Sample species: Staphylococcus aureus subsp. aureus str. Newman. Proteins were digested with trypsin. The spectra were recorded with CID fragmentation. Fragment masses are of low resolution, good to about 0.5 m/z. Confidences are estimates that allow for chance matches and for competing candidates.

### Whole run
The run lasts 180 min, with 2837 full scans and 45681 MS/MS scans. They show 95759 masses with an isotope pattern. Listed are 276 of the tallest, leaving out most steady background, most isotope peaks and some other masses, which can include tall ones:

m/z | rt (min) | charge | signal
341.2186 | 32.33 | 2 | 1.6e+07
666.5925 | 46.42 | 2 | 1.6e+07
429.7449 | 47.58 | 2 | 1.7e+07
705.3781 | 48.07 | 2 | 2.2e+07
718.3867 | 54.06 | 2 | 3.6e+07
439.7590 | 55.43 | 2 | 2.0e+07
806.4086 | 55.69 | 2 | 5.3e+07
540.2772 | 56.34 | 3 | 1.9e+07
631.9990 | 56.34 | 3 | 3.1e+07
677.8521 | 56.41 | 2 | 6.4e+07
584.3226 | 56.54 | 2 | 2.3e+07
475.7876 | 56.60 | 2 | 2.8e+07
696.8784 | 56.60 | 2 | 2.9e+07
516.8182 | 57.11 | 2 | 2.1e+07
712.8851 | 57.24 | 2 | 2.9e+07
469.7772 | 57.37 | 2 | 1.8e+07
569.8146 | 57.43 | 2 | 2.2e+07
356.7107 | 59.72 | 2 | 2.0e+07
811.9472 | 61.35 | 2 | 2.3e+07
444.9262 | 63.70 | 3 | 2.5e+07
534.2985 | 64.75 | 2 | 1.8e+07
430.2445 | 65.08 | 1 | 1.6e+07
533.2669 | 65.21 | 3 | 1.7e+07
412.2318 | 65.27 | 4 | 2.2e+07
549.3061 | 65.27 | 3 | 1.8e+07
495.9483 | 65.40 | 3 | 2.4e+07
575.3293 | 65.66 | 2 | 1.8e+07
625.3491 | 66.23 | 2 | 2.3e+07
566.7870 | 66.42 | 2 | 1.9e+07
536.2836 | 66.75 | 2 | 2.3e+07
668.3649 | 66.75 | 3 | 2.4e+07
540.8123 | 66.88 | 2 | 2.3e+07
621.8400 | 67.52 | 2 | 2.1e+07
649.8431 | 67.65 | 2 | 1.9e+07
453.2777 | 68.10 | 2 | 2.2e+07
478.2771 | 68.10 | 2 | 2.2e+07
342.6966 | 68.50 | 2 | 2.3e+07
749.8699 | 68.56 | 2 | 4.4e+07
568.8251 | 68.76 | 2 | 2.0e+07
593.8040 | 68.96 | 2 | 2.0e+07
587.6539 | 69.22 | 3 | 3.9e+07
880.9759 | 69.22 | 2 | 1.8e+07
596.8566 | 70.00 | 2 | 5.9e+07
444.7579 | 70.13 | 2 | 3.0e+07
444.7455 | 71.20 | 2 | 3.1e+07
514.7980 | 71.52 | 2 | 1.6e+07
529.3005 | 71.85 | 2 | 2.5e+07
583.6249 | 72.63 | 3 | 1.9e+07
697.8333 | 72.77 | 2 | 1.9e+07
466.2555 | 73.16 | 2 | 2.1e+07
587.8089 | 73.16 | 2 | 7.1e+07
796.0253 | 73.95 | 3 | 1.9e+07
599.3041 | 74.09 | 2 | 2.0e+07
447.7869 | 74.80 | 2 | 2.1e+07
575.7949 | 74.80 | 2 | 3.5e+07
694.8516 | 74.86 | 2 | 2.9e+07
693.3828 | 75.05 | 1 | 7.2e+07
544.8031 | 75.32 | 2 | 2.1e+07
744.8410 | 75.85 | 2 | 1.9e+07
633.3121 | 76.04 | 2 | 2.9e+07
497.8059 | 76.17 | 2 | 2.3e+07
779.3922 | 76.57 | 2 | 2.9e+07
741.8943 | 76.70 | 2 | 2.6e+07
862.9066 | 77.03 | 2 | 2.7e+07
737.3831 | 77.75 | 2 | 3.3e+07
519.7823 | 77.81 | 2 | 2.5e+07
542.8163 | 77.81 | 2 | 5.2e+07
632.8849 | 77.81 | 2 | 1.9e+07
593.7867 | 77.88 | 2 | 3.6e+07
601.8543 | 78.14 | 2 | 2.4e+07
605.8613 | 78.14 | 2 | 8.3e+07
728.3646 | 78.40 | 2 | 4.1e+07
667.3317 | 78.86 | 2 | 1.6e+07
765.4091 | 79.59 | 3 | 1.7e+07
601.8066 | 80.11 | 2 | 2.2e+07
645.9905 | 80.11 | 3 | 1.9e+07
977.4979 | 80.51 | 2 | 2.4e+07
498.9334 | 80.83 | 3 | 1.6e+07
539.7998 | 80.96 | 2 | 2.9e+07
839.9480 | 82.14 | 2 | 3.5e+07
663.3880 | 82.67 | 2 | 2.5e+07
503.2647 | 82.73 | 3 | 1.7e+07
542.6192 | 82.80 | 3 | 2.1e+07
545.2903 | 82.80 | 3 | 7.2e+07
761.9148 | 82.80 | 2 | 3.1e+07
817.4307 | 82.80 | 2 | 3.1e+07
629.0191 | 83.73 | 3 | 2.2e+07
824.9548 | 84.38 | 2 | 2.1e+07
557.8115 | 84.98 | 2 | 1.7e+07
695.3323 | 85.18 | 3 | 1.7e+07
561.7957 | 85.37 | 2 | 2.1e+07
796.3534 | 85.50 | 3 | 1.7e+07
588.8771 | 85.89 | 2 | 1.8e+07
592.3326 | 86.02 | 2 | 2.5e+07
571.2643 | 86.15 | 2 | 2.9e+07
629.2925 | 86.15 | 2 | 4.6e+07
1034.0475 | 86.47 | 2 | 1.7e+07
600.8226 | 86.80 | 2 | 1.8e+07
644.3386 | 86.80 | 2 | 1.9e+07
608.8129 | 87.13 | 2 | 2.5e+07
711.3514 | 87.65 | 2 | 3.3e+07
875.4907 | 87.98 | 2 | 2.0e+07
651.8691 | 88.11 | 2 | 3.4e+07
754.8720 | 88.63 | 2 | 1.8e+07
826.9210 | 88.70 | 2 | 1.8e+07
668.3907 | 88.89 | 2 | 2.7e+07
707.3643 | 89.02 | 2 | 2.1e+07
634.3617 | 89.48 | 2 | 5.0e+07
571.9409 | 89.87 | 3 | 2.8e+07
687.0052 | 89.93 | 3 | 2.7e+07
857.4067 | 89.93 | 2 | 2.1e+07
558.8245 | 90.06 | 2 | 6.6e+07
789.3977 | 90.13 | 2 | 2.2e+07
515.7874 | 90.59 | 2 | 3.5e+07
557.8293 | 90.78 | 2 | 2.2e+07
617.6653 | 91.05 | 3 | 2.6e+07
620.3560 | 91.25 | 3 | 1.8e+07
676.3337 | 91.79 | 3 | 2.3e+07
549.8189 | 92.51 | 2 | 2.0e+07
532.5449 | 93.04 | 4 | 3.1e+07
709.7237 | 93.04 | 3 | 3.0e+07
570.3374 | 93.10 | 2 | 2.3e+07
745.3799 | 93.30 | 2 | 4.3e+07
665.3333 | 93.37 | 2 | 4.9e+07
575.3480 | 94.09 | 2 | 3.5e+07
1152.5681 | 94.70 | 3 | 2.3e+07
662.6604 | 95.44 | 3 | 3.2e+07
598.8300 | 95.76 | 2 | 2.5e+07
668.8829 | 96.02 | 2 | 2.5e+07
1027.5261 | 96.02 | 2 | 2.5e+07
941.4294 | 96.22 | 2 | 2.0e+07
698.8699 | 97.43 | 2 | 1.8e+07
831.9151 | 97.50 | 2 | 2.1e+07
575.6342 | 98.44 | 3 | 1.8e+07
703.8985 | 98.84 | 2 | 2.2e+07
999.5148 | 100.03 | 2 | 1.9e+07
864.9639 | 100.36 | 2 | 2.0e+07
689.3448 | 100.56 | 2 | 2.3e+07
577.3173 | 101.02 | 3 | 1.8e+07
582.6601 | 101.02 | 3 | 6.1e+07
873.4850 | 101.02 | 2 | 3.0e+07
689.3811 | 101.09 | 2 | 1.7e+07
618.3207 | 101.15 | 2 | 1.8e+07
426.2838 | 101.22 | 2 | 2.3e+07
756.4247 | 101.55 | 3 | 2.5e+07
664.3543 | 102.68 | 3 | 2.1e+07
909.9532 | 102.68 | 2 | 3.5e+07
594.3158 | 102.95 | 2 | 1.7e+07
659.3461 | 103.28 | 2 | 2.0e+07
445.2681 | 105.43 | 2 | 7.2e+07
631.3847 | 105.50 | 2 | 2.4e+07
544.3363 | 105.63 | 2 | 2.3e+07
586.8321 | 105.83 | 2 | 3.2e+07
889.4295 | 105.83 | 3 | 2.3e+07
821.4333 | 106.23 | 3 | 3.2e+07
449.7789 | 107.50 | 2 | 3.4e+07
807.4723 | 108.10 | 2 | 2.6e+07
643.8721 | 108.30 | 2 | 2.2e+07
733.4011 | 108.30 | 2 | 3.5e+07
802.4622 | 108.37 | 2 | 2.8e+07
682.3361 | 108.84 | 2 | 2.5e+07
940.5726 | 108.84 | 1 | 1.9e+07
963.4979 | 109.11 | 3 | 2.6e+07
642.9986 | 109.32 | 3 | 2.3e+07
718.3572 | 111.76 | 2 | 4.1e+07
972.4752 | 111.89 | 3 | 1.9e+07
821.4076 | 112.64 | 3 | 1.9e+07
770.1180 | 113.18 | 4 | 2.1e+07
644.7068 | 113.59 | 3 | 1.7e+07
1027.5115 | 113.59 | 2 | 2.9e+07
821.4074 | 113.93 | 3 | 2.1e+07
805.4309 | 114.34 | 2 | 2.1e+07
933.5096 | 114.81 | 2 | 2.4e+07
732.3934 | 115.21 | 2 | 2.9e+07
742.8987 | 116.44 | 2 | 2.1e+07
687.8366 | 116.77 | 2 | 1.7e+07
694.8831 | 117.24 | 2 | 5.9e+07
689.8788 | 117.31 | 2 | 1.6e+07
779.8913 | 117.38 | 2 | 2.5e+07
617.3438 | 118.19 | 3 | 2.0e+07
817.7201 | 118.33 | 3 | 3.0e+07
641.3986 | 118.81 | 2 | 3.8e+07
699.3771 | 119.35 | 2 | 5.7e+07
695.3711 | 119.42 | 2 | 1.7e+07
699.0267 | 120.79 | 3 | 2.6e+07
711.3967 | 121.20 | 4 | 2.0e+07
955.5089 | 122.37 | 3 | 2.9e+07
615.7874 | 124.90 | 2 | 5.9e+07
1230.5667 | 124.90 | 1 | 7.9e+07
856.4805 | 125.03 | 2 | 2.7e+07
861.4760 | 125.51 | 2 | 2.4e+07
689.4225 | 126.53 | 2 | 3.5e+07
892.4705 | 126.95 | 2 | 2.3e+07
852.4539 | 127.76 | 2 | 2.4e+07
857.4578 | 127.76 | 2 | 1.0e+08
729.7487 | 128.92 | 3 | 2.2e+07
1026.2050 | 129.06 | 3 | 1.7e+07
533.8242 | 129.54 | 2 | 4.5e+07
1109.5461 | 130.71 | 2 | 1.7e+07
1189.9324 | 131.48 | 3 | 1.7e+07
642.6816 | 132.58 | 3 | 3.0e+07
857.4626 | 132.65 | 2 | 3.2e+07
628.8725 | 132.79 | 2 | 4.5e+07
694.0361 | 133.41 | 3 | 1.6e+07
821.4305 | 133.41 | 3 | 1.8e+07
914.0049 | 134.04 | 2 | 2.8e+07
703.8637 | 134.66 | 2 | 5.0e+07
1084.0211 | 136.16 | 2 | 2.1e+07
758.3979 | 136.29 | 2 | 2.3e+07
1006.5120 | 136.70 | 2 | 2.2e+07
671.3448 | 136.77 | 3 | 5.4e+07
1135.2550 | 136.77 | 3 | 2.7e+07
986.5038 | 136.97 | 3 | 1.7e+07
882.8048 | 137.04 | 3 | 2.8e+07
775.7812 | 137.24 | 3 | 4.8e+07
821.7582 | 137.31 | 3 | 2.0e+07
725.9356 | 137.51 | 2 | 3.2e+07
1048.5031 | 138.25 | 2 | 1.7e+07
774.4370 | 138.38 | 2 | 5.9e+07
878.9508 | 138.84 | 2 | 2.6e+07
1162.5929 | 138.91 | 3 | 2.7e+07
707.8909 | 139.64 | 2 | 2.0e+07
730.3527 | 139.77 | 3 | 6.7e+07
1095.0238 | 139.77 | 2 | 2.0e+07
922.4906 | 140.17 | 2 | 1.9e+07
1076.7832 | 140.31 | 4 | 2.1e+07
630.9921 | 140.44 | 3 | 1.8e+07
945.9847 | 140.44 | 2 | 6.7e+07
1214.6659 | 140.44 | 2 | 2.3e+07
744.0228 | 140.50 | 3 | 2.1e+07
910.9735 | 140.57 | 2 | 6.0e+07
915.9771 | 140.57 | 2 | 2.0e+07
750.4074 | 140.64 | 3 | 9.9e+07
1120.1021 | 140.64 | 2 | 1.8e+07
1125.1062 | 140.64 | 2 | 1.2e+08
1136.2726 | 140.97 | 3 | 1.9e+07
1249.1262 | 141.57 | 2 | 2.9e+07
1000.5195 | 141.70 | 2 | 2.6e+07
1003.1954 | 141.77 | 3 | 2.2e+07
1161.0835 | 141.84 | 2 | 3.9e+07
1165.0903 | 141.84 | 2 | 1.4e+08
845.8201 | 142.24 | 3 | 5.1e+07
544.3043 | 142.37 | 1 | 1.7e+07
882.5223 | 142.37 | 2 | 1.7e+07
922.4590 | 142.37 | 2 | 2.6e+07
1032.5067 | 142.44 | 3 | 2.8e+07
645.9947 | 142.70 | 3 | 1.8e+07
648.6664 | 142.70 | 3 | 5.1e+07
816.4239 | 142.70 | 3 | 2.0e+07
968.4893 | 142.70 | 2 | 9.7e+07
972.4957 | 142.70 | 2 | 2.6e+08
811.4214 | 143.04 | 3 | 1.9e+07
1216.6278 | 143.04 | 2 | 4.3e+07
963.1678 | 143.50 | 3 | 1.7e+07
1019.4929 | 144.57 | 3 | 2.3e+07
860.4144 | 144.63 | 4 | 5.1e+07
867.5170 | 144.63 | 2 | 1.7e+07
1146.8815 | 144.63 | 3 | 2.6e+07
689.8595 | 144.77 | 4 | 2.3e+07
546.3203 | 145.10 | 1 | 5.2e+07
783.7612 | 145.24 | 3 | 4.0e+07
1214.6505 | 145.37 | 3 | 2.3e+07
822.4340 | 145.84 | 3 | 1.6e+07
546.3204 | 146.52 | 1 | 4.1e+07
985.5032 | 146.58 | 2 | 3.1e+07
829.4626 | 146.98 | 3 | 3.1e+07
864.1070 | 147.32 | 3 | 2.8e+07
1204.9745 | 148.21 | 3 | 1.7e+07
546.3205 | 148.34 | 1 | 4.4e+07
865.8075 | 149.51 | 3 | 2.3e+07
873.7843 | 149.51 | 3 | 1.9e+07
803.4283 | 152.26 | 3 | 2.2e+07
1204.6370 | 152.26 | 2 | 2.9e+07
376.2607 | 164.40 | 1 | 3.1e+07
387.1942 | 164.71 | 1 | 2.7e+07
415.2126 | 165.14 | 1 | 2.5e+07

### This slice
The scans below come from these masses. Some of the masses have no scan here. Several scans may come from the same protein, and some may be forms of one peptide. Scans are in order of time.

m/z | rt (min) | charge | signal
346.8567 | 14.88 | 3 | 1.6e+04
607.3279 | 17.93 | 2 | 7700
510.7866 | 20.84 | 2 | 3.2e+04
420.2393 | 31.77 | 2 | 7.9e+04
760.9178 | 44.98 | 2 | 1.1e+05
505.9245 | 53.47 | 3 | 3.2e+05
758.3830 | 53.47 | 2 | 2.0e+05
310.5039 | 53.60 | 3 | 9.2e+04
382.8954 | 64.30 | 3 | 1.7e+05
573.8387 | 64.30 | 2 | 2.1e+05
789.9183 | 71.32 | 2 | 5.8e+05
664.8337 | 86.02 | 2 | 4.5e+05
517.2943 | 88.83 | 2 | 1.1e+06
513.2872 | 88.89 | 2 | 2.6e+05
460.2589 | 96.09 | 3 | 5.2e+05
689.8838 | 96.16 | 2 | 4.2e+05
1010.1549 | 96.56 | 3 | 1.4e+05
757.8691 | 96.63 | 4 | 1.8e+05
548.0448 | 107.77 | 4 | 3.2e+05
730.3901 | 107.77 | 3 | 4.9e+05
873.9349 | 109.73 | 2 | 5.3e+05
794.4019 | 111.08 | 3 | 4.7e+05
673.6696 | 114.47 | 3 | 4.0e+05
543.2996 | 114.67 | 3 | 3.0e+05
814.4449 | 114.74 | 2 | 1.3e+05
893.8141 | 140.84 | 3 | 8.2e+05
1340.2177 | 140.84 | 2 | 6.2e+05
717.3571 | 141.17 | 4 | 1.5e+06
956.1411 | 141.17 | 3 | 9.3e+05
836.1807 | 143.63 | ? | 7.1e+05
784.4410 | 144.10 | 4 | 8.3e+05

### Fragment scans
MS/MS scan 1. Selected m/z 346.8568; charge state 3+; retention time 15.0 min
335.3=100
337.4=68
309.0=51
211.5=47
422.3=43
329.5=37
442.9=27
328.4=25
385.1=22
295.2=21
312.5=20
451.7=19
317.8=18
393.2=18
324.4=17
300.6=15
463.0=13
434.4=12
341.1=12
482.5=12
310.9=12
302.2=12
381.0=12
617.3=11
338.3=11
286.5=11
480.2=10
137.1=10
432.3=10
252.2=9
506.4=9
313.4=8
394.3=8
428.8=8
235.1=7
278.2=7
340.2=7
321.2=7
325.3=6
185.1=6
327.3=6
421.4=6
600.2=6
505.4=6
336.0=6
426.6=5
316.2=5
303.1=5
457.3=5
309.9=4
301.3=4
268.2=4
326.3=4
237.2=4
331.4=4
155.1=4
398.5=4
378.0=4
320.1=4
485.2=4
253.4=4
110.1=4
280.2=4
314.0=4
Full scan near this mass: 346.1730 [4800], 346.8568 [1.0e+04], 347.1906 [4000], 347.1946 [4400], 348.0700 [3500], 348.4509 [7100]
Proposed sequence: NHEVHPAVK[Label:13C(6)15N(2)]
Confidence: 0.99
From: DUF4393 domain-containing protein (NWMN_0274, A0A0H3KFS4)
Annotated peaks: 155.1 = y1; 422.3 = y4; 211.5 = y4 2+; 280.2 = y5 2+; 329.5 = y6 2+; 463.0 = y8 2+; 252.2 = b2; 381.0 = b3; 480.2 = b4; 617.3 = b5; 393.2 = b7 2+; 442.9 = b8 2+; 137.1 = y1-H2O; 235.1 = b2-NH3; 309.0 = y8 3+ or b5 2+; 341.1 = parent-H2O 3+; 110.1 = immonium H

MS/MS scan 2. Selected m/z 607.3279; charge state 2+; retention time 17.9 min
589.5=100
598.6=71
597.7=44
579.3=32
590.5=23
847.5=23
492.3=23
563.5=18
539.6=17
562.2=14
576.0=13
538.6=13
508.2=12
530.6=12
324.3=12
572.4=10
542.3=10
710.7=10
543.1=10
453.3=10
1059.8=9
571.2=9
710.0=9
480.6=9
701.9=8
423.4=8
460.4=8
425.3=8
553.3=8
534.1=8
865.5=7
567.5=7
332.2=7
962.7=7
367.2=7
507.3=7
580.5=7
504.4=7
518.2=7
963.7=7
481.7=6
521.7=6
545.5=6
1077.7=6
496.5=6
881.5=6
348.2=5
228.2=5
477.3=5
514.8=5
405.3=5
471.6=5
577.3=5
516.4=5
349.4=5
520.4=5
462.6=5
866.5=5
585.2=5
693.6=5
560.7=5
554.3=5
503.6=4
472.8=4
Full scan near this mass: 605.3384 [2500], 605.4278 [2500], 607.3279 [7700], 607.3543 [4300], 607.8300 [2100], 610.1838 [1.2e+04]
Proposed sequence: K[Label:13C(6)15N(2)]DDHLTNQVK[Label:13C(6)15N(2)]
Confidence: 0.99
From: DEAD-box ATP-dependent RNA helicase CshB (cshB, A0A0H3KGR0)
Annotated peaks: 496.5 = y4; 597.7 = y5; 710.7 = y6; 847.5 = y7; 962.7 = y8; 1077.7 = y9; 539.6 = y9 2+; 367.2 = b3; 504.4 = b4; 1059.8 = b9; 693.6 = y6-NH3; 530.6 = b9 2+ or y9-H2O 2+; 598.6 = parent-H2O 2+

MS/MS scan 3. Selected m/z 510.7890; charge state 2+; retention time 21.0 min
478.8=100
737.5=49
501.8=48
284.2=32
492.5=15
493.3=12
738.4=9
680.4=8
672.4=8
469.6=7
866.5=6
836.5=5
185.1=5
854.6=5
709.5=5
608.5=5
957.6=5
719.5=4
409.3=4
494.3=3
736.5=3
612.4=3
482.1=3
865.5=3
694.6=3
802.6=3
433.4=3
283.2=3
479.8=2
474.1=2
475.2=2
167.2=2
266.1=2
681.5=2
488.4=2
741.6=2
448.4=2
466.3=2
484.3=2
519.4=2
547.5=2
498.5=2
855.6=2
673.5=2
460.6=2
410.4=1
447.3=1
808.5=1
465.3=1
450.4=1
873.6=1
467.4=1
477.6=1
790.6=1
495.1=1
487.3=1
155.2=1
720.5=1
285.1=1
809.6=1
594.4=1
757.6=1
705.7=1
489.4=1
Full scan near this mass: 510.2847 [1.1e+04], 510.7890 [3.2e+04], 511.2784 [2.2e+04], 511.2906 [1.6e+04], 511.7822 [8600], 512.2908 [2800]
Proposed sequence: R[Label:13C(6)15N(4)]IEQAEVR[Label:13C(6)15N(4)]
Confidence: 0.99
From: ABC transporter, ATP-binding protein (NWMN_0688, A0A0H3K7H8)
Annotated peaks: 185.1 = y1; 284.2 = y2; 612.4 = y5; 741.6 = y6; 854.6 = y7; 409.3 = b3; 608.5 = b5; 737.5 = b6; 167.2 = y1-H2O; 719.5 = b6-H2O; 709.5 = a6; 501.8 = parent-H2O 2+; 410.4 = b3 iso1; 720.5 = b6-H2O iso1; 738.4 = b6 iso1; 855.6 = y7 iso1

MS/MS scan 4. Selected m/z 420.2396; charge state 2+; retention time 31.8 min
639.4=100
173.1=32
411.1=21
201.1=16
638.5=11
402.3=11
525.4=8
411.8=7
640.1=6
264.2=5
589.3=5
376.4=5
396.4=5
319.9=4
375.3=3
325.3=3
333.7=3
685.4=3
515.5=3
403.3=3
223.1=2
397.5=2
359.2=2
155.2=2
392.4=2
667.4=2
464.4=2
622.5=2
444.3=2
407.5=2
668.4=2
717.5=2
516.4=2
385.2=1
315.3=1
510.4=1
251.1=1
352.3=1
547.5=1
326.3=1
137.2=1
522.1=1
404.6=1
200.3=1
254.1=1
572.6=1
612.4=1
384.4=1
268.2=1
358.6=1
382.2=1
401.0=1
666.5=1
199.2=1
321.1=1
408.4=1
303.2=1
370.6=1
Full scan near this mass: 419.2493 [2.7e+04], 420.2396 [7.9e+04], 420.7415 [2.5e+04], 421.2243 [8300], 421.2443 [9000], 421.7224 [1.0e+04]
Proposed sequence: SLNEAGIK[Label:13C(6)15N(2)]
Confidence: 0.99
From: DEAD-box ATP-dependent RNA helicase CshB (cshB, A0A0H3KGR0)
Annotated peaks: 155.2 = y1; 325.3 = y3; 396.4 = y4; 525.4 = y5; 639.4 = y6; 201.1 = b2; 685.4 = b7; 173.1 = a2; 411.1 = parent-H2O 2+

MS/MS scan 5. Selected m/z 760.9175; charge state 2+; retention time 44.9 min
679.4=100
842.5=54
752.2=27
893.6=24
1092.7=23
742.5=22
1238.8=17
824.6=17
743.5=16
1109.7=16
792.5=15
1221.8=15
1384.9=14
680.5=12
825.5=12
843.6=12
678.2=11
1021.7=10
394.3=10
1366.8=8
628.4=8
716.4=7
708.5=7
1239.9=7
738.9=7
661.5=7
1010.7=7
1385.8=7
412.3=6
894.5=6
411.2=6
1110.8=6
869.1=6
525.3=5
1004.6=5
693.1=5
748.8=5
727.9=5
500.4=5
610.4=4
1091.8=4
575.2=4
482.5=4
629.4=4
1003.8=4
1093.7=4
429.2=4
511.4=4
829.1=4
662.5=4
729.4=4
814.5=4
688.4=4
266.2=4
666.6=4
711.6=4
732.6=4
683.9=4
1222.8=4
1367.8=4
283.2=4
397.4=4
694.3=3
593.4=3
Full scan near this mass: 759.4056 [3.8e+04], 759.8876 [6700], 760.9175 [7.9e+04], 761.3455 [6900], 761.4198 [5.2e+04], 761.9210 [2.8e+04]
Proposed sequence: K[Label:13C(6)15N(2)]YEAQTIPAVEQK[Label:13C(6)15N(2)]
Confidence: 0.99
From: Putative NAD(P)H nitroreductase SAV2523 (SAV2523, Q99RB2)
Annotated peaks: 679.4 = y6; 792.5 = y7; 893.6 = y8; 1021.7 = y9; 1092.7 = y10; 1221.8 = y11; 1384.9 = y12; 693.1 = y12 2+; 429.2 = b3; 500.4 = b4; 628.4 = b5; 729.4 = b6; 842.5 = b7; 1010.7 = b9; 1109.7 = b10; 1238.8 = b11; 266.2 = y2-NH3; 394.3 = y3-H2O; 661.5 = y6-H2O; 1004.6 = y9-NH3; 411.2 = b3-H2O; 610.4 = b5-H2O; 711.6 = b6-H2O; 824.6 = b7-H2O; 1091.8 = b10-H2O; 814.5 = a7; 752.2 = parent-H2O 2+; 680.5 = y6 iso1; 843.6 = b7 iso1; 894.5 = y8 iso1; 1093.7 = y10 iso1; 1110.8 = b10 iso1; 1222.8 = y11 iso1; 1239.9 = b11 iso1; 1385.8 = y12 iso1

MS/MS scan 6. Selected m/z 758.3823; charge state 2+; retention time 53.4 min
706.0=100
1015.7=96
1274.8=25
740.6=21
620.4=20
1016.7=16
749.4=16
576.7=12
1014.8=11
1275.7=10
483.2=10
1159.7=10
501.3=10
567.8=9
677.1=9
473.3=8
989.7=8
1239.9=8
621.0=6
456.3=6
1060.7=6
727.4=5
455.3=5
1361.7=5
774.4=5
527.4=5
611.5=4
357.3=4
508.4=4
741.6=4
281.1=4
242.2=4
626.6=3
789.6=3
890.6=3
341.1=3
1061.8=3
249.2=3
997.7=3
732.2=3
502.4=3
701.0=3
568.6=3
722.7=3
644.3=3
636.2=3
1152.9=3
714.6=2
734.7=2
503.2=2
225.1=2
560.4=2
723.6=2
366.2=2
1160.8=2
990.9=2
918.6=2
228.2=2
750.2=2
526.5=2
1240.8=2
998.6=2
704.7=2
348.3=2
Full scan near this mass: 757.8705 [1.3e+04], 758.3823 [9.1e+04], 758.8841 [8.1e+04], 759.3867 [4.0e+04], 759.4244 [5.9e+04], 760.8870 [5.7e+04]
Proposed sequence: YLSHPEYVAVDSK[Label:13C(6)15N(2)]
Confidence: 0.99
From: DEAD-box ATP-dependent RNA helicase CshB (cshB, A0A0H3KGR0)
Annotated peaks: 242.2 = y2; 357.3 = y3; 456.3 = y4; 527.4 = y5; 626.6 = y6; 789.6 = y7; 918.6 = y8; 1015.7 = y9; 508.4 = y9 2+; 1152.9 = y10; 1239.9 = y11; 620.4 = y11 2+; 677.1 = y12 2+; 501.3 = b4; 727.4 = b6; 890.6 = b7; 989.7 = b8; 1060.7 = b9; 1159.7 = b10; 1274.8 = b11; 1361.7 = b12; 997.7 = y9-H2O; 483.2 = b4-H2O; 249.2 = a2; 473.3 = a4; 749.4 = parent-H2O 2+; 502.4 = b4 iso1; 990.9 = b8 iso1; 1016.7 = y9 iso1; 1061.8 = b9 iso1; 1160.8 = b10 iso1; 1240.8 = y11 iso1; 1275.7 = b11 iso1

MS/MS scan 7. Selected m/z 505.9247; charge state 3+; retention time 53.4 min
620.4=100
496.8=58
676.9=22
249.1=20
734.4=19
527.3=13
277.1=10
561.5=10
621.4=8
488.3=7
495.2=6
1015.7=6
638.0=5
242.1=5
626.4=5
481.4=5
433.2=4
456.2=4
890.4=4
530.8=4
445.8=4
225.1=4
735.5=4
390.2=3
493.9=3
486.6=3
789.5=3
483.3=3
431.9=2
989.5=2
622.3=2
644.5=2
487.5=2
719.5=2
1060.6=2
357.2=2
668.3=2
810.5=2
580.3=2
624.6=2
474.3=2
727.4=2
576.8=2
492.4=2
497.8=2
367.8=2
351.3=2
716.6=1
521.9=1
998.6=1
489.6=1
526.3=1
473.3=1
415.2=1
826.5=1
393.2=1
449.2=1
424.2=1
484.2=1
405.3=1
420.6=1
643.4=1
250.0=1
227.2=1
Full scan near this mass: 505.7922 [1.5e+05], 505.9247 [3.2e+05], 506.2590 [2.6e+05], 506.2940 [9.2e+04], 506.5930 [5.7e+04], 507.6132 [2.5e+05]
The same neutral mass as scan 6, at another charge and at about the same time. Recurring here: that scan's y2, y4, y5, y6, y7, y9, y11 2+ and y12 2+.
Proposed sequence: YLSHPEYVAVDSK[Label:13C(6)15N(2)]
Confidence: 0.99
From: DEAD-box ATP-dependent RNA helicase CshB (cshB, A0A0H3KGR0)
Annotated peaks: 242.1 = y2; 456.2 = y4; 527.3 = y5; 626.4 = y6; 789.5 = y7; 1015.7 = y9; 620.4 = y11 2+; 676.9 = y12 2+; 277.1 = b2; 727.4 = b6; 890.4 = b7; 989.5 = b8; 495.2 = b8 2+; 530.8 = b9 2+; 638.0 = b11 2+; 225.1 = y2-NH3; 483.3 = b4-H2O; 249.1 = a2

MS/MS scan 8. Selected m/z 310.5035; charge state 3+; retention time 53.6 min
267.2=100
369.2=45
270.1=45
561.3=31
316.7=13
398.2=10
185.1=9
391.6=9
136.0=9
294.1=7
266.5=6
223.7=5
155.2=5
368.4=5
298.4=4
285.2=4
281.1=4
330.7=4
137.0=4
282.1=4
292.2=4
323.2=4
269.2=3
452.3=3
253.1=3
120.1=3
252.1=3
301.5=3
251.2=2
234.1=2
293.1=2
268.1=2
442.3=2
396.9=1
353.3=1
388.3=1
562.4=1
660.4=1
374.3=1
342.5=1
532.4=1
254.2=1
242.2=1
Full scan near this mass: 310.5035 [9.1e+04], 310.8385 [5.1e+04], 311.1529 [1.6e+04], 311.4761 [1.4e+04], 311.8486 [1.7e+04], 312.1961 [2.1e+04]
Proposed sequence: FHLYVDK[Label:13C(6)15N(2)]
Confidence: 0.99
From: DUF4393 domain-containing protein (NWMN_0274, A0A0H3KFS4)
Annotated peaks: 155.2 = y1; 270.1 = y2; 369.2 = y3; 185.1 = y3 2+; 323.2 = y5 2+; 391.6 = y6 2+; 285.2 = b2; 398.2 = b3; 561.3 = b4; 281.1 = b4 2+; 330.7 = b5 2+; 252.1 = y2-H2O; 253.1 = y2-NH3; 136.0 = immonium Y; 562.4 = b4 iso1

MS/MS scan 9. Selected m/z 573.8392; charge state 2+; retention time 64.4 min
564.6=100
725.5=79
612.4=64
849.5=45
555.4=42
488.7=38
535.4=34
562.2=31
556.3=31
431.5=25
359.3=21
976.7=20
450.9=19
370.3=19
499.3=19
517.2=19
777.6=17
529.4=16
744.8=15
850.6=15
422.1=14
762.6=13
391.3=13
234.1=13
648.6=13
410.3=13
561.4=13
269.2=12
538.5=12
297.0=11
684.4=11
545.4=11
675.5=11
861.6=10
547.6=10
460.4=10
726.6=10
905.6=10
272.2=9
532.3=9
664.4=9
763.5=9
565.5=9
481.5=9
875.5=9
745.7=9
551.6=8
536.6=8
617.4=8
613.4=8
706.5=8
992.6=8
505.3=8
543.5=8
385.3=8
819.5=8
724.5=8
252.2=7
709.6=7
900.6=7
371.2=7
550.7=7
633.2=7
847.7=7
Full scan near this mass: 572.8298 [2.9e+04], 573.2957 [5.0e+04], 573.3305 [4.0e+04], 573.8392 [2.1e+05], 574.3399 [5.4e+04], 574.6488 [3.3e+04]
Proposed sequence: GIDK[Label:13C(6)15N(2)]IIEGASK[Label:13C(6)15N(2)]
Confidence: 0.99
From: DUF4393 domain-containing protein (NWMN_0274, A0A0H3KFS4)
Annotated peaks: 370.3 = y4; 499.3 = y5; 612.4 = y6; 725.5 = y7; 861.6 = y8; 431.5 = y8 2+; 976.7 = y9; 488.7 = y9 2+; 545.4 = y10 2+; 535.4 = b5; 648.6 = b6; 777.6 = b7; 905.6 = b9; 992.6 = b10; 564.6 = parent-H2O 2+; 536.6 = b5 iso1; 613.4 = y6 iso1; 726.6 = y7 iso1

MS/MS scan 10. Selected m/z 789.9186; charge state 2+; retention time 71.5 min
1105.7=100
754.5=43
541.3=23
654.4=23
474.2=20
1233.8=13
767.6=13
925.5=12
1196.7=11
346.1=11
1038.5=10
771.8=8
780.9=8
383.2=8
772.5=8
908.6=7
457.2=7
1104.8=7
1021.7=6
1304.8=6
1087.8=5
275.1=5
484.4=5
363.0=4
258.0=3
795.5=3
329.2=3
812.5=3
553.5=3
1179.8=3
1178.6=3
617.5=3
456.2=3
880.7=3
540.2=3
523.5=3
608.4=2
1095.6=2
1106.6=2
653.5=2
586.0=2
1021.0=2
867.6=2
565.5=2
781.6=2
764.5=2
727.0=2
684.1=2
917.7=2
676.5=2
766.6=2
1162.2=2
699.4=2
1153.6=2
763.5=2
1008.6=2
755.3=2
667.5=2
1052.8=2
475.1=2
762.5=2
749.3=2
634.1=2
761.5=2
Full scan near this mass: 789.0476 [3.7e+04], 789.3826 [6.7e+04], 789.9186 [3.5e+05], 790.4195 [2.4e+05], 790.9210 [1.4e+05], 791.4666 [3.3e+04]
Proposed sequence: C[Carbamidomethyl]NAQPQLIIGTPTR[Label:13C(6)15N(4)]
Confidence: 0.99
From: DEAD-box ATP-dependent RNA helicase CshB (cshB, A0A0H3KGR0)
Annotated peaks: 383.2 = y3; 484.4 = y4; 541.3 = y5; 654.4 = y6; 767.6 = y7; 880.7 = y8; 1105.7 = y10; 1233.8 = y11; 617.5 = y11 2+; 1304.8 = y12; 275.1 = b2; 346.1 = b3; 474.2 = b4; 812.5 = b7; 925.5 = b8; 1038.5 = b9; 1095.6 = b10; 1196.7 = b11; 1087.8 = y10-H2O; 258.0 = b2-NH3; 329.2 = b3-NH3; 456.2 = b4-H2O; 457.2 = b4-NH3; 795.5 = b7-NH3; 908.6 = b8-NH3; 1178.6 = b11-H2O; 780.9 = parent-H2O 2+; 475.1 = b4 iso1; 1106.6 = y10 iso1

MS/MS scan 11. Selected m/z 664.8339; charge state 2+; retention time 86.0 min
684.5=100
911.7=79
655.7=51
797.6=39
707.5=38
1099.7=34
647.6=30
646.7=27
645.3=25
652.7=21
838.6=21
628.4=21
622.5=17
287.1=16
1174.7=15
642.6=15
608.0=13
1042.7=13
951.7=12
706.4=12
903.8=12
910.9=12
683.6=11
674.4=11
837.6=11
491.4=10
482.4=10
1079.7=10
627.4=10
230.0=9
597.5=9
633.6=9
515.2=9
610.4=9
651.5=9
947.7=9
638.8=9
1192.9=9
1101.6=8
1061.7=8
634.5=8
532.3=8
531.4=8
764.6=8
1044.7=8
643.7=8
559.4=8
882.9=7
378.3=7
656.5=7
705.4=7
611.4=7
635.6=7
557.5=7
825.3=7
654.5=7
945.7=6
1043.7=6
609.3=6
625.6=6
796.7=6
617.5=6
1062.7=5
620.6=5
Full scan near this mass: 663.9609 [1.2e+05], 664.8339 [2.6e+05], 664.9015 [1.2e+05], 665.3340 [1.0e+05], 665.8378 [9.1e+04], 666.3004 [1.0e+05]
Proposed sequence: NDGMNISDTLIK[Label:13C(6)15N(2)]
Confidence: 0.99
From: DUF4393 domain-containing protein (NWMN_0274, A0A0H3KFS4)
Annotated peaks: 482.4 = y4; 597.5 = y5; 684.5 = y6; 797.6 = y7; 911.7 = y8; 1042.7 = y9; 1099.7 = y10; 608.0 = y11 2+; 230.0 = b2; 287.1 = b3; 532.3 = b5; 645.3 = b6; 1174.7 = b11; 515.2 = b5-NH3; 627.4 = b6-H2O; 628.4 = b6-NH3; 655.7 = parent-H2O 2+

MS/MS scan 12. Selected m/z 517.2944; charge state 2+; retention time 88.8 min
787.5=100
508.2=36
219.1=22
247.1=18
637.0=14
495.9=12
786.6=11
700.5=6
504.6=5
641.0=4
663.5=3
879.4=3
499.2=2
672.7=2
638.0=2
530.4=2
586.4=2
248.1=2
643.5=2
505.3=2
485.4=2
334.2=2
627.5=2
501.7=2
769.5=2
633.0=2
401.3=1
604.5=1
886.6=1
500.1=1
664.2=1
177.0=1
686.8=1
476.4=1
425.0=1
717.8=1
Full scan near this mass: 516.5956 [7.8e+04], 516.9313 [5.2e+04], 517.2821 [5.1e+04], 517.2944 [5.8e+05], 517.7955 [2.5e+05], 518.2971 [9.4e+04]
Proposed sequence: FVSGLEFVK[Label:13C(6)15N(2)]
Confidence: 0.99
From: DUF4393 domain-containing protein (NWMN_0274, A0A0H3KFS4)
Annotated peaks: 530.4 = y4; 700.5 = y6; 787.5 = y7; 247.1 = b2; 879.4 = b8; 219.1 = a2; 508.2 = parent-H2O 2+

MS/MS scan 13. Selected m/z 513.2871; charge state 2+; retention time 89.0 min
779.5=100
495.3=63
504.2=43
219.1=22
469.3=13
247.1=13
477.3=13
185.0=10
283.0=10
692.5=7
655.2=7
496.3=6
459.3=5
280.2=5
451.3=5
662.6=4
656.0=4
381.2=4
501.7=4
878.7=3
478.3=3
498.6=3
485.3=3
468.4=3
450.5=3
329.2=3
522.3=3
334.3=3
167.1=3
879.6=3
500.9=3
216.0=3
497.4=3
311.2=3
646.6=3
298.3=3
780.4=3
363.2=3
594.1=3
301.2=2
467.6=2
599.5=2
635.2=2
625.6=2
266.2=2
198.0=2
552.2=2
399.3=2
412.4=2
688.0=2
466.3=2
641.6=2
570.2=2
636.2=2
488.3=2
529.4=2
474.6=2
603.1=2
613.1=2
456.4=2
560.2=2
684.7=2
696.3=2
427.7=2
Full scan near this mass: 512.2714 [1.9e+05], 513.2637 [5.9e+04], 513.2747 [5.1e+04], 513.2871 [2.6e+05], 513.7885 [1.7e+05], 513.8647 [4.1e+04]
Compared with scan 12, this peptide measures about 8.01 Da lighter. The peaks in common include that scan's b2. Shifted by that mass: that scan's y4 to 522.3, y6 to 692.5, y7 to 779.5.
Proposed sequence: FVSGLEFVK
Confidence: 0.99
From: DUF4393 domain-containing protein (NWMN_0274, A0A0H3KFS4)
Annotated peaks: 522.3 = y4; 692.5 = y6; 779.5 = y7; 878.7 = y8; 247.1 = b2; 334.3 = b3; 219.1 = a2; 363.2 = a4

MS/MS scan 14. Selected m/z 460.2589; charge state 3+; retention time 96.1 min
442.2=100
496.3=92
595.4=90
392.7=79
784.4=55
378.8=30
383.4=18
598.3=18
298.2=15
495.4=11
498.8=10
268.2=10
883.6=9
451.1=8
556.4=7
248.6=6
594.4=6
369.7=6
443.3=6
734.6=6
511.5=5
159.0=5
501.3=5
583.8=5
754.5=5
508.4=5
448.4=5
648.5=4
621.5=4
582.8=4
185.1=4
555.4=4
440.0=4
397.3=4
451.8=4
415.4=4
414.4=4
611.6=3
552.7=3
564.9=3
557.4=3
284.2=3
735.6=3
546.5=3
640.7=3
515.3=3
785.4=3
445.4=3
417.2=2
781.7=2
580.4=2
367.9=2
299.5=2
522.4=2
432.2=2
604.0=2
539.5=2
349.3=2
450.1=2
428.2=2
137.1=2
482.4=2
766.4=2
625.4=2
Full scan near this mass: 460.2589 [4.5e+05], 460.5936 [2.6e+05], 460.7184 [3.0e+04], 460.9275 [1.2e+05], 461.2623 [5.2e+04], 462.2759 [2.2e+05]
Proposed sequence: LHYSPWVIDIK[Label:13C(6)15N(2)]
Confidence: 0.99
From: DUF4393 domain-containing protein (NWMN_0274, A0A0H3KFS4)
Annotated peaks: 268.2 = y2; 496.3 = y4; 595.4 = y5; 298.2 = y5 2+; 564.9 = y9 2+; 414.4 = b3; 501.3 = b4; 598.3 = b5; 784.4 = b6; 392.7 = b6 2+; 883.6 = b7; 442.2 = b7 2+; 498.8 = b8 2+; 137.1 = y1-H2O; 766.4 = b6-H2O; 785.4 = b6 iso1

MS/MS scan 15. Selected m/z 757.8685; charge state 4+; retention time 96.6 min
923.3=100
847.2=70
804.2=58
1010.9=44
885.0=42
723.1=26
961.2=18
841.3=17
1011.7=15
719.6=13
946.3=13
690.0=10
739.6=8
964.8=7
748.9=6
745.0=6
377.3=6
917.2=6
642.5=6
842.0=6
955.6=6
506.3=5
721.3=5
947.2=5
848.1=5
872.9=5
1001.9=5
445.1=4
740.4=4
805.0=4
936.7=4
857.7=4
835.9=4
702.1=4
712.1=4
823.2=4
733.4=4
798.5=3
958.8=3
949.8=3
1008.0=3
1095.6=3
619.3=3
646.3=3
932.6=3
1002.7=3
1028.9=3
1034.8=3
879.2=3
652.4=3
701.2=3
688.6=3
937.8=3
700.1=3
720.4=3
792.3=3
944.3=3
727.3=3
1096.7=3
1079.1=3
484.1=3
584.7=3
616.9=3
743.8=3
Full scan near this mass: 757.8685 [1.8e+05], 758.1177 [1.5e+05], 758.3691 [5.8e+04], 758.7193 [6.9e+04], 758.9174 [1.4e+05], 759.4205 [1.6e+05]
Proposed sequence: FNDLENEVNQQYK[Label:13C(6)15N(2)]DDK[Label:13C(6)15N(2)]GELNLAYSR[Label:13C(6)15N(4)]
Confidence: 0.99
From: ABC transporter, ATP-binding protein (NWMN_0688, A0A0H3K7H8)
Annotated peaks: 506.3 = y4; 690.0 = y17 3+; 723.1 = y18 3+; 847.2 = y21 3+; 885.0 = y22 3+; 923.3 = y23 3+; 377.3 = b3; 804.2 = y20 3+ or b20 3+; 841.3 = y21-H2O 3+ or y14-NH3 2+; 961.2 = y24 3+ or b8

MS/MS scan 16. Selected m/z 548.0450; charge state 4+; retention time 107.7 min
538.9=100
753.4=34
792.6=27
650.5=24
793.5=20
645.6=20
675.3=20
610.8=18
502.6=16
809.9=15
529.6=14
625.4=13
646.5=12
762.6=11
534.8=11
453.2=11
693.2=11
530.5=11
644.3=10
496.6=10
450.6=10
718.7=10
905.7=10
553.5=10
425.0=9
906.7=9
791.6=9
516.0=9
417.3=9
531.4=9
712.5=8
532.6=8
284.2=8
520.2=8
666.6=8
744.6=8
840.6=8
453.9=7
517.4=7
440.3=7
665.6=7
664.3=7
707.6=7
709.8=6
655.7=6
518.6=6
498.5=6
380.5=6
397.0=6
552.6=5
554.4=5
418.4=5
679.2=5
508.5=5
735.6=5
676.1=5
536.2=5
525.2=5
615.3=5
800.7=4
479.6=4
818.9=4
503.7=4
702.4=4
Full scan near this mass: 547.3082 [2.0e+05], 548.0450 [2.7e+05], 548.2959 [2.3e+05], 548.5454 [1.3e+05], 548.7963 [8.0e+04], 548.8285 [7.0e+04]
Proposed sequence: AK[Label:13C(6)15N(2)]HPFEQFNLESSLIDAVK[Label:13C(6)15N(2)]
Confidence: 0.99
From: DEAD-box ATP-dependent RNA helicase CshB (cshB, A0A0H3KGR0)
Annotated peaks: 440.3 = y4; 553.5 = y5; 753.4 = y7; 840.6 = y8; 675.3 = b11 2+; 762.6 = b13 2+; 735.6 = y7-H2O

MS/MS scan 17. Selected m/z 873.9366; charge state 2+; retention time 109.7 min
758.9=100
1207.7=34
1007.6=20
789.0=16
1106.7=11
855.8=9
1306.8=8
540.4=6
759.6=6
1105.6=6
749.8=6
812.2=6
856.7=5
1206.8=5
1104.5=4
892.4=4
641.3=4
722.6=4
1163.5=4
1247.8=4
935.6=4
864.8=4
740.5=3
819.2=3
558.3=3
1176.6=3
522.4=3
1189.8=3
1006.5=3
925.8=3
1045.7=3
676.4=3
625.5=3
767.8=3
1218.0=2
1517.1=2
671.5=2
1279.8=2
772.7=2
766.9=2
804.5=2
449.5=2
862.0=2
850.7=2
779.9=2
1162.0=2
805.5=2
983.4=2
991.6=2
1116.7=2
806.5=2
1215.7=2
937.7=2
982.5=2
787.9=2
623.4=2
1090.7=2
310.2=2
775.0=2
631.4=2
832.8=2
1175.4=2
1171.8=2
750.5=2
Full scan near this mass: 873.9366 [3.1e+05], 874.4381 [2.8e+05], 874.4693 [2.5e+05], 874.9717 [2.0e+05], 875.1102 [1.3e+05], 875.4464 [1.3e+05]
Proposed sequence: TEPLVTVDNEEAFFK[Label:13C(6)15N(2)]
Confidence: 0.99
From: Ribosomal RNA small subunit methyltransferase A (rsmA, A6QEE6)
Annotated peaks: 449.5 = y3; 1007.6 = y8; 1106.7 = y9; 1207.7 = y10; 1306.8 = y11; 758.9 = y13 2+; 540.4 = b5; 641.3 = b6; 740.5 = b7; 855.8 = b8; 522.4 = b5-H2O; 623.4 = b6-H2O; 722.6 = b7-H2O; 856.7 = b8 iso1

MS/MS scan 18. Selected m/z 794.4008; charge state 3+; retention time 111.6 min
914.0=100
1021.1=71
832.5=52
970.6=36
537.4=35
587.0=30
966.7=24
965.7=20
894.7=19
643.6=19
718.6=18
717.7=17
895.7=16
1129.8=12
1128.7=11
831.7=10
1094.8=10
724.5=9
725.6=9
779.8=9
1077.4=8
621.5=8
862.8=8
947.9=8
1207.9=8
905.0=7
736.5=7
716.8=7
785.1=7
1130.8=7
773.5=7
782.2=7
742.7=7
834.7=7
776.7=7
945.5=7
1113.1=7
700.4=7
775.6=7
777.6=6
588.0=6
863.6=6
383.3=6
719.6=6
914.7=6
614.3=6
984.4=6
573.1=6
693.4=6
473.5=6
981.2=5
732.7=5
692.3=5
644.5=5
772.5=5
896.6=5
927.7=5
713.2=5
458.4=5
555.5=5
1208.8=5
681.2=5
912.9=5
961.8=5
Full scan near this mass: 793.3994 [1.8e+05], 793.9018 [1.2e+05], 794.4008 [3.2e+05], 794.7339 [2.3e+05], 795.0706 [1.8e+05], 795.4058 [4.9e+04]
Proposed sequence: GVAITLYSPDEEHNISLIEDR[Label:13C(6)15N(4)]
Confidence: 0.90
From: DEAD-box ATP-dependent RNA helicase CshB (cshB, A0A0H3KGR0)
Annotated peaks: 832.5 = y14 2+; 914.0 = y15 2+; 970.6 = y16 2+; 1021.1 = y17 2+; 1077.4 = y18 2+; 1113.1 = y19 2+; 718.6 = b7; 724.5 = y6-H2O; 779.8 = y13-H2O 2+; 537.4 = b6-H2O; 700.4 = b7-H2O; 719.6 = b7 iso1

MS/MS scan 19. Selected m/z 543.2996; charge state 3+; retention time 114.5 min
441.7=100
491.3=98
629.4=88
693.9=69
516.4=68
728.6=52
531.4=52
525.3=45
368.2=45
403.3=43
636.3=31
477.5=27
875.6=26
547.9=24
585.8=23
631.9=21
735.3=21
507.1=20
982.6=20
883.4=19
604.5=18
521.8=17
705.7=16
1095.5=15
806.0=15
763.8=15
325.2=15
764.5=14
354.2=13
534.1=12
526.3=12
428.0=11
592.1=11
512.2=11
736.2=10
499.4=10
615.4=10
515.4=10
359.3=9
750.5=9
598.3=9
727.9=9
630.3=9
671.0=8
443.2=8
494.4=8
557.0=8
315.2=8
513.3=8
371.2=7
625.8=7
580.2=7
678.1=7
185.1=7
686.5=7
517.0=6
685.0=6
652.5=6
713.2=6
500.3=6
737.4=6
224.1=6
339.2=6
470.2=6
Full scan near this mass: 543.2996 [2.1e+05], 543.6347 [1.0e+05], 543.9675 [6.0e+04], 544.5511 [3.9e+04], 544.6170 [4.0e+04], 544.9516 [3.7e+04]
Proposed sequence: QLDTASHFVLIFAR[Label:13C(6)15N(4)]
Confidence: 0.99
From: Putative NAD(P)H nitroreductase SAV2523 (SAV2523, Q99RB2)
Annotated peaks: 185.1 = y1; 403.3 = y3; 516.4 = y4; 629.4 = y5; 315.2 = y5 2+; 728.6 = y6; 875.6 = y7; 507.1 = y8 2+; 585.8 = y10 2+; 636.3 = y11 2+; 693.9 = y12 2+; 750.5 = y13 2+; 557.0 = b10 2+; 499.4 = y4-NH3; 685.0 = y12-H2O 2+; 224.1 = b2-H2O; 339.2 = b3-H2O; 512.2 = b5-NH3; 598.3 = b6-H2O; 735.3 = b7-H2O; 368.2 = b7-H2O 2+; 883.4 = b8-NH3; 441.7 = b8-H2O 2+; 491.3 = b9-H2O 2+; 1095.5 = b10-NH3; 547.9 = b10-H2O 2+; 604.5 = b11-H2O 2+; 678.1 = b12-H2O 2+; 630.3 = y5 iso1; 736.2 = b7-H2O iso1

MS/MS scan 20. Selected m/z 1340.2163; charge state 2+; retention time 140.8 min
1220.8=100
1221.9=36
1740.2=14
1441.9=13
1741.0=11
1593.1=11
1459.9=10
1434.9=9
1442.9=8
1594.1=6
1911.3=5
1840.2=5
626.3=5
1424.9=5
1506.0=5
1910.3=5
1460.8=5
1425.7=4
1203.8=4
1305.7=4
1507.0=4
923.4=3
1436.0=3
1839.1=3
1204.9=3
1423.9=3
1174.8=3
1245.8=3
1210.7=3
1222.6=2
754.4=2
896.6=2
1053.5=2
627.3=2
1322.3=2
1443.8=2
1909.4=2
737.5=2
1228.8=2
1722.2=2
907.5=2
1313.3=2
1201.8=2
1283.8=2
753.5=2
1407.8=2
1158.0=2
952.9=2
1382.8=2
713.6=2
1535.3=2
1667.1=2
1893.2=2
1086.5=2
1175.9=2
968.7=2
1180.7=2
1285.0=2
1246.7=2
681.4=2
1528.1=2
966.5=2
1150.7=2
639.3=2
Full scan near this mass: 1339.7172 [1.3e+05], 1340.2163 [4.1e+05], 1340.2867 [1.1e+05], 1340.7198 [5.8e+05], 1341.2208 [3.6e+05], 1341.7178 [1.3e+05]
Proposed sequence: LEDNANIAVFSATIPQQLQPFLNK[Label:13C(6)15N(2)]
Confidence: 0.90
From: DEAD-box ATP-dependent RNA helicase CshB (cshB, A0A0H3KGR0)
Annotated peaks: 626.3 = y5; 754.4 = y6; 1220.8 = y10; 1434.9 = y12; 1506.0 = y13; 1593.1 = y14; 1740.2 = y15; 1839.1 = y16; 1910.3 = y17; 1283.8 = y23 2+; 1174.8 = b11; 1245.8 = b12; 1459.9 = b14; 737.5 = y6-NH3; 1203.8 = y10-NH3; 1722.2 = y15-H2O; 753.5 = b7-NH3; 923.4 = b9-NH3; 1228.8 = b12-NH3; 1441.9 = b14-H2O; 627.3 = y5 iso1; 1175.9 = b11 iso1; 1204.9 = y10-NH3 iso1; 1221.9 = y10 iso1; 1246.7 = b12 iso1; 1436.0 = y12 iso1; 1460.8 = b14 iso1; 1507.0 = y13 iso1; 1594.1 = y14 iso1; 1741.0 = y15 iso1; 1911.3 = y17 iso1

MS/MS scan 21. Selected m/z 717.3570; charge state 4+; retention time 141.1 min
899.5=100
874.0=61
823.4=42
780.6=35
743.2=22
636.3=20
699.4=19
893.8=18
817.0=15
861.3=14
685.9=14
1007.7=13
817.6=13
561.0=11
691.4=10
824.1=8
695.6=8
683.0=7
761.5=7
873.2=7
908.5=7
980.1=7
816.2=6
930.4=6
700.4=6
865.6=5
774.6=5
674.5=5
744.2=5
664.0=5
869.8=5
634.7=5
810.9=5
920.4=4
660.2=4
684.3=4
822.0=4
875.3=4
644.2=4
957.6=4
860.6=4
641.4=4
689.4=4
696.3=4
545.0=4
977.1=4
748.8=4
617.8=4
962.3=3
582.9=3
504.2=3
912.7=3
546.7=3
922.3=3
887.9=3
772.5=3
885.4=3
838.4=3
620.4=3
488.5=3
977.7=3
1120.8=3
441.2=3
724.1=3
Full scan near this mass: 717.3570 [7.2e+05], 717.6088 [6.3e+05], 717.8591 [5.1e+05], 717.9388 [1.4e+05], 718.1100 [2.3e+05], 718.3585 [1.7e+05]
Proposed sequence: GIDIEGVSHVINFDVPNDIDFFTHR[Label:13C(6)15N(4)]
Confidence: 0.99
From: DEAD-box ATP-dependent RNA helicase CshB (cshB, A0A0H3KGR0)
Annotated peaks: 636.3 = y10 2+; 685.9 = y11 2+; 817.0 = y13 2+; 874.0 = y14 2+; 980.1 = y16 2+; 780.6 = y20 3+; 823.4 = y21 3+; 861.3 = y22 3+; 899.5 = y23 3+; 684.3 = b7; 908.5 = b9; 1007.7 = b10; 561.0 = b11 2+; 691.4 = b13 2+; 699.4 = y5-H2O or y17 3+; 743.2 = y12 2+ or a8; 893.8 = y23-H2O 3+ or y23-NH3 3+

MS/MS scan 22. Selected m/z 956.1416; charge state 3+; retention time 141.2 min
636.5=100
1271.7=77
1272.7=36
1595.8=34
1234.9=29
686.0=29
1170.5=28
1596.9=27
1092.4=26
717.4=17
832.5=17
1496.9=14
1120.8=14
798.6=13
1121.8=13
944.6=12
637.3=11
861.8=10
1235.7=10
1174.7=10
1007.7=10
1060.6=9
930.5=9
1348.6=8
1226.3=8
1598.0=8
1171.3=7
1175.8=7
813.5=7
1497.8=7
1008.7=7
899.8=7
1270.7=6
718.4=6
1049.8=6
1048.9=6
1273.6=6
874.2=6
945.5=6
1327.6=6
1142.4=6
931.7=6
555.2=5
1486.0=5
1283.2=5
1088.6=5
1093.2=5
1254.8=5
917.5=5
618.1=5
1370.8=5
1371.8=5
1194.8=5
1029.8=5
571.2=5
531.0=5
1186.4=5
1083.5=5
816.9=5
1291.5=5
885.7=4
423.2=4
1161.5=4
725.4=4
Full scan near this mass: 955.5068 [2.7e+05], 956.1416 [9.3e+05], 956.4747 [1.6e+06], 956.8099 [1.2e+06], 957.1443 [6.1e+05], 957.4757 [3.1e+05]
Same neutral mass as scan 21, in a different charge state and at about the same time. Recurring here: that scan's b10, y10 2+, y11 2+ and y14 2+.
Proposed sequence: GIDIEGVSHVINFDVPNDIDFFTHR[Label:13C(6)15N(4)]
Confidence: 0.99
From: DEAD-box ATP-dependent RNA helicase CshB (cshB, A0A0H3KGR0)
Annotated peaks: 423.2 = y3; 717.4 = y5; 832.5 = y6; 1060.6 = y8; 531.0 = y8 2+; 1174.7 = y9; 1271.7 = y10; 636.5 = y10 2+; 1370.8 = y11; 686.0 = y11 2+; 1486.0 = y12; 874.2 = y14 2+; 930.5 = y15 2+; 1048.9 = y17 2+; 1092.4 = y18 2+; 1170.5 = y20 2+; 1291.5 = y22 2+; 1007.7 = b10; 1120.8 = b11; 618.1 = b12 2+; 1496.9 = b14; 1595.8 = b15; 798.6 = b15 2+; 1254.8 = y10-NH3; 1234.9 = y21 2+ or b12; 718.4 = y5 iso1; 1008.7 = b10 iso1; 1175.8 = y9 iso1; 1272.7 = y10 iso1; 1371.8 = y11 iso1; 1497.8 = b14 iso1; 1596.9 = b15 iso1

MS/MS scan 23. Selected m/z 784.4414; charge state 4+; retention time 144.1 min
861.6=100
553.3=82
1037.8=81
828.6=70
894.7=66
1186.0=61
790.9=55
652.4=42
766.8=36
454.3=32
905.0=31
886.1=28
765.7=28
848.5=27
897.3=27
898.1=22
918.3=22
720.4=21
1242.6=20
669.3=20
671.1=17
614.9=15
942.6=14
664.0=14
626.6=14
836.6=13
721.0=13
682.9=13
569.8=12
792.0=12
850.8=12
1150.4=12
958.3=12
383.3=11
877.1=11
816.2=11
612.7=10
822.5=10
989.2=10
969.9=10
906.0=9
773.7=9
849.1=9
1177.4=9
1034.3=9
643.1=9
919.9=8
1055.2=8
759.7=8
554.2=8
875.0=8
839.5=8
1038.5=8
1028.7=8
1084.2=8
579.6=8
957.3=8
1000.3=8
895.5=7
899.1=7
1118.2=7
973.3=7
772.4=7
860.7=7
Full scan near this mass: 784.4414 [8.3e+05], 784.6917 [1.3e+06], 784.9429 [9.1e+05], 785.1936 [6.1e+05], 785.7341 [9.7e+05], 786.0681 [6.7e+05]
Proposed sequence: SHAFLLPLMQLIDSEIK[Label:13C(6)15N(2)]EPQAIVVAPTR[Label:13C(6)15N(4)]
Confidence: 0.99
From: DEAD-box ATP-dependent RNA helicase CshB (cshB, A0A0H3KGR0)
Annotated peaks: 383.3 = y3; 454.3 = y4; 553.3 = y5; 652.4 = y6; 765.7 = y7; 836.6 = y8; 664.0 = y12 2+; 720.4 = y13 2+; 828.6 = y15 2+; 886.1 = y16 2+; 942.6 = y17 2+; 860.7 = y23 3+; 669.3 = b6; 569.8 = b10 2+; 626.6 = b11 2+; 682.9 = b12 2+; 848.5 = b15 2+; 905.0 = b16 2+; 973.3 = b17 2+; 1037.8 = b18 2+; 1150.4 = b20 2+; 1186.0 = b21 2+; 1242.6 = b22 2+; 894.7 = b24 3+; 839.5 = b15-H2O 2+; 1028.7 = b18-H2O 2+; 790.9 = b21 3+ or y21 3+; 861.6 = b23 3+ or b8-H2O; 554.2 = y5 iso1

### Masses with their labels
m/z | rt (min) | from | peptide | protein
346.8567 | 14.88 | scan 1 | NHEVHPAVK[Label:13C(6)15N(2)] | DUF4393 domain-containing protein (A0A0H3KFS4)
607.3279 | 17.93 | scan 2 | K[Label:13C(6)15N(2)]DDHLTNQVK[Label:13C(6)15N(2)] | cshB
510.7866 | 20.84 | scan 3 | R[Label:13C(6)15N(4)]IEQAEVR[Label:13C(6)15N(4)] | ABC transporter, ATP-binding protein (A0A0H3K7H8)
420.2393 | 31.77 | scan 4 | SLNEAGIK[Label:13C(6)15N(2)] | cshB
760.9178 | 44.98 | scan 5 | K[Label:13C(6)15N(2)]YEAQTIPAVEQK[Label:13C(6)15N(2)] | SAV2523
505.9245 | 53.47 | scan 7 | YLSHPEYVAVDSK[Label:13C(6)15N(2)] | cshB
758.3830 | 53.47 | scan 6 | YLSHPEYVAVDSK[Label:13C(6)15N(2)] | cshB
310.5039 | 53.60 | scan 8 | FHLYVDK[Label:13C(6)15N(2)] | DUF4393 domain-containing protein (A0A0H3KFS4)
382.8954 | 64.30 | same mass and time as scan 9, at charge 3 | GIDK[Label:13C(6)15N(2)]IIEGASK[Label:13C(6)15N(2)] | DUF4393 domain-containing protein (A0A0H3KFS4)
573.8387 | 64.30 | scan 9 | GIDK[Label:13C(6)15N(2)]IIEGASK[Label:13C(6)15N(2)] | DUF4393 domain-containing protein (A0A0H3KFS4)
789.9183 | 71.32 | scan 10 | C[Carbamidomethyl]NAQPQLIIGTPTR[Label:13C(6)15N(4)] | cshB
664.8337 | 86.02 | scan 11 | NDGMNISDTLIK[Label:13C(6)15N(2)] | DUF4393 domain-containing protein (A0A0H3KFS4)
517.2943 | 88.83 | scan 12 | FVSGLEFVK[Label:13C(6)15N(2)] | DUF4393 domain-containing protein (A0A0H3KFS4)
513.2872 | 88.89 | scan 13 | FVSGLEFVK | DUF4393 domain-containing protein (A0A0H3KFS4)
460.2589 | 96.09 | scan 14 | LHYSPWVIDIK[Label:13C(6)15N(2)] | DUF4393 domain-containing protein (A0A0H3KFS4)
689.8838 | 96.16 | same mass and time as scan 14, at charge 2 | LHYSPWVIDIK[Label:13C(6)15N(2)] | DUF4393 domain-containing protein (A0A0H3KFS4)
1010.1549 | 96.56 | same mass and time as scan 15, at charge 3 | FNDLENEVNQQYK[Label:13C(6)15N(2)]DDK[Label:13C(6)15N(2)]GELNLAYSR[Label:13C(6)15N(4)] | ABC transporter, ATP-binding protein (A0A0H3K7H8)
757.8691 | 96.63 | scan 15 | FNDLENEVNQQYK[Label:13C(6)15N(2)]DDK[Label:13C(6)15N(2)]GELNLAYSR[Label:13C(6)15N(4)] | ABC transporter, ATP-binding protein (A0A0H3K7H8)
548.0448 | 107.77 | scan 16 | AK[Label:13C(6)15N(2)]HPFEQFNLESSLIDAVK[Label:13C(6)15N(2)] | cshB
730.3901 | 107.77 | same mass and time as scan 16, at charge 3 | AK[Label:13C(6)15N(2)]HPFEQFNLESSLIDAVK[Label:13C(6)15N(2)] | cshB
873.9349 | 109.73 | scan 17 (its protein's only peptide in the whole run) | TEPLVTVDNEEAFFK[Label:13C(6)15N(2)] | rsmA (rests on one peptide)
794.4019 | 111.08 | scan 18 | GVAITLYSPDEEHNISLIEDR[Label:13C(6)15N(4)] | cshB
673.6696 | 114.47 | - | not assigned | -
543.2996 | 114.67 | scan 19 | QLDTASHFVLIFAR[Label:13C(6)15N(4)] | SAV2523
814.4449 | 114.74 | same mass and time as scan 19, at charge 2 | QLDTASHFVLIFAR[Label:13C(6)15N(4)] | SAV2523
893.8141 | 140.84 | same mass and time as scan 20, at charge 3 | LEDNANIAVFSATIPQQLQPFLNK[Label:13C(6)15N(2)] | cshB
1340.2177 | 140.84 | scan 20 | LEDNANIAVFSATIPQQLQPFLNK[Label:13C(6)15N(2)] | cshB
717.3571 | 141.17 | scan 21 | GIDIEGVSHVINFDVPNDIDFFTHR[Label:13C(6)15N(4)] | cshB
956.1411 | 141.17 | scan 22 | GIDIEGVSHVINFDVPNDIDFFTHR[Label:13C(6)15N(4)] | cshB
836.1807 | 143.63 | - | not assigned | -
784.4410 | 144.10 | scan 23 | SHAFLLPLMQLIDSEIK[Label:13C(6)15N(2)]EPQAIVVAPTR[Label:13C(6)15N(4)] | cshB

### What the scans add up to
- Scans 1, 8, 9, 11, 12, 13 and 14: 6 peptides of DUF4393 domain-containing protein (NWMN_0274, A0A0H3KFS4). These scans cover residues 8-18, 35-41, 137-145, 154-165, 223-231 and 256-266 of its 285 residues.
- Scans 2, 4, 6, 7, 10, 16, 18, 20, 21, 22 and 23: 9 peptides of DEAD-box ATP-dependent RNA helicase CshB (cshB, A0A0H3KGR0). These scans cover residues 2-20, 55-82, 120-133, 175-211, 262-269, 306-330, 341-361 and 390-399 of its 448 residues.
- Scans 3 and 15: 2 peptides of ABC transporter, ATP-binding protein (NWMN_0688, A0A0H3K7H8). These scans cover residues 291-315 and 571-578 of its 627 residues.
- Scans 5 and 19: 2 peptides of Putative NAD(P)H nitroreductase SAV2523 (SAV2523, Q99RB2). These scans cover residues 75-88 and 107-119 of its 223 residues.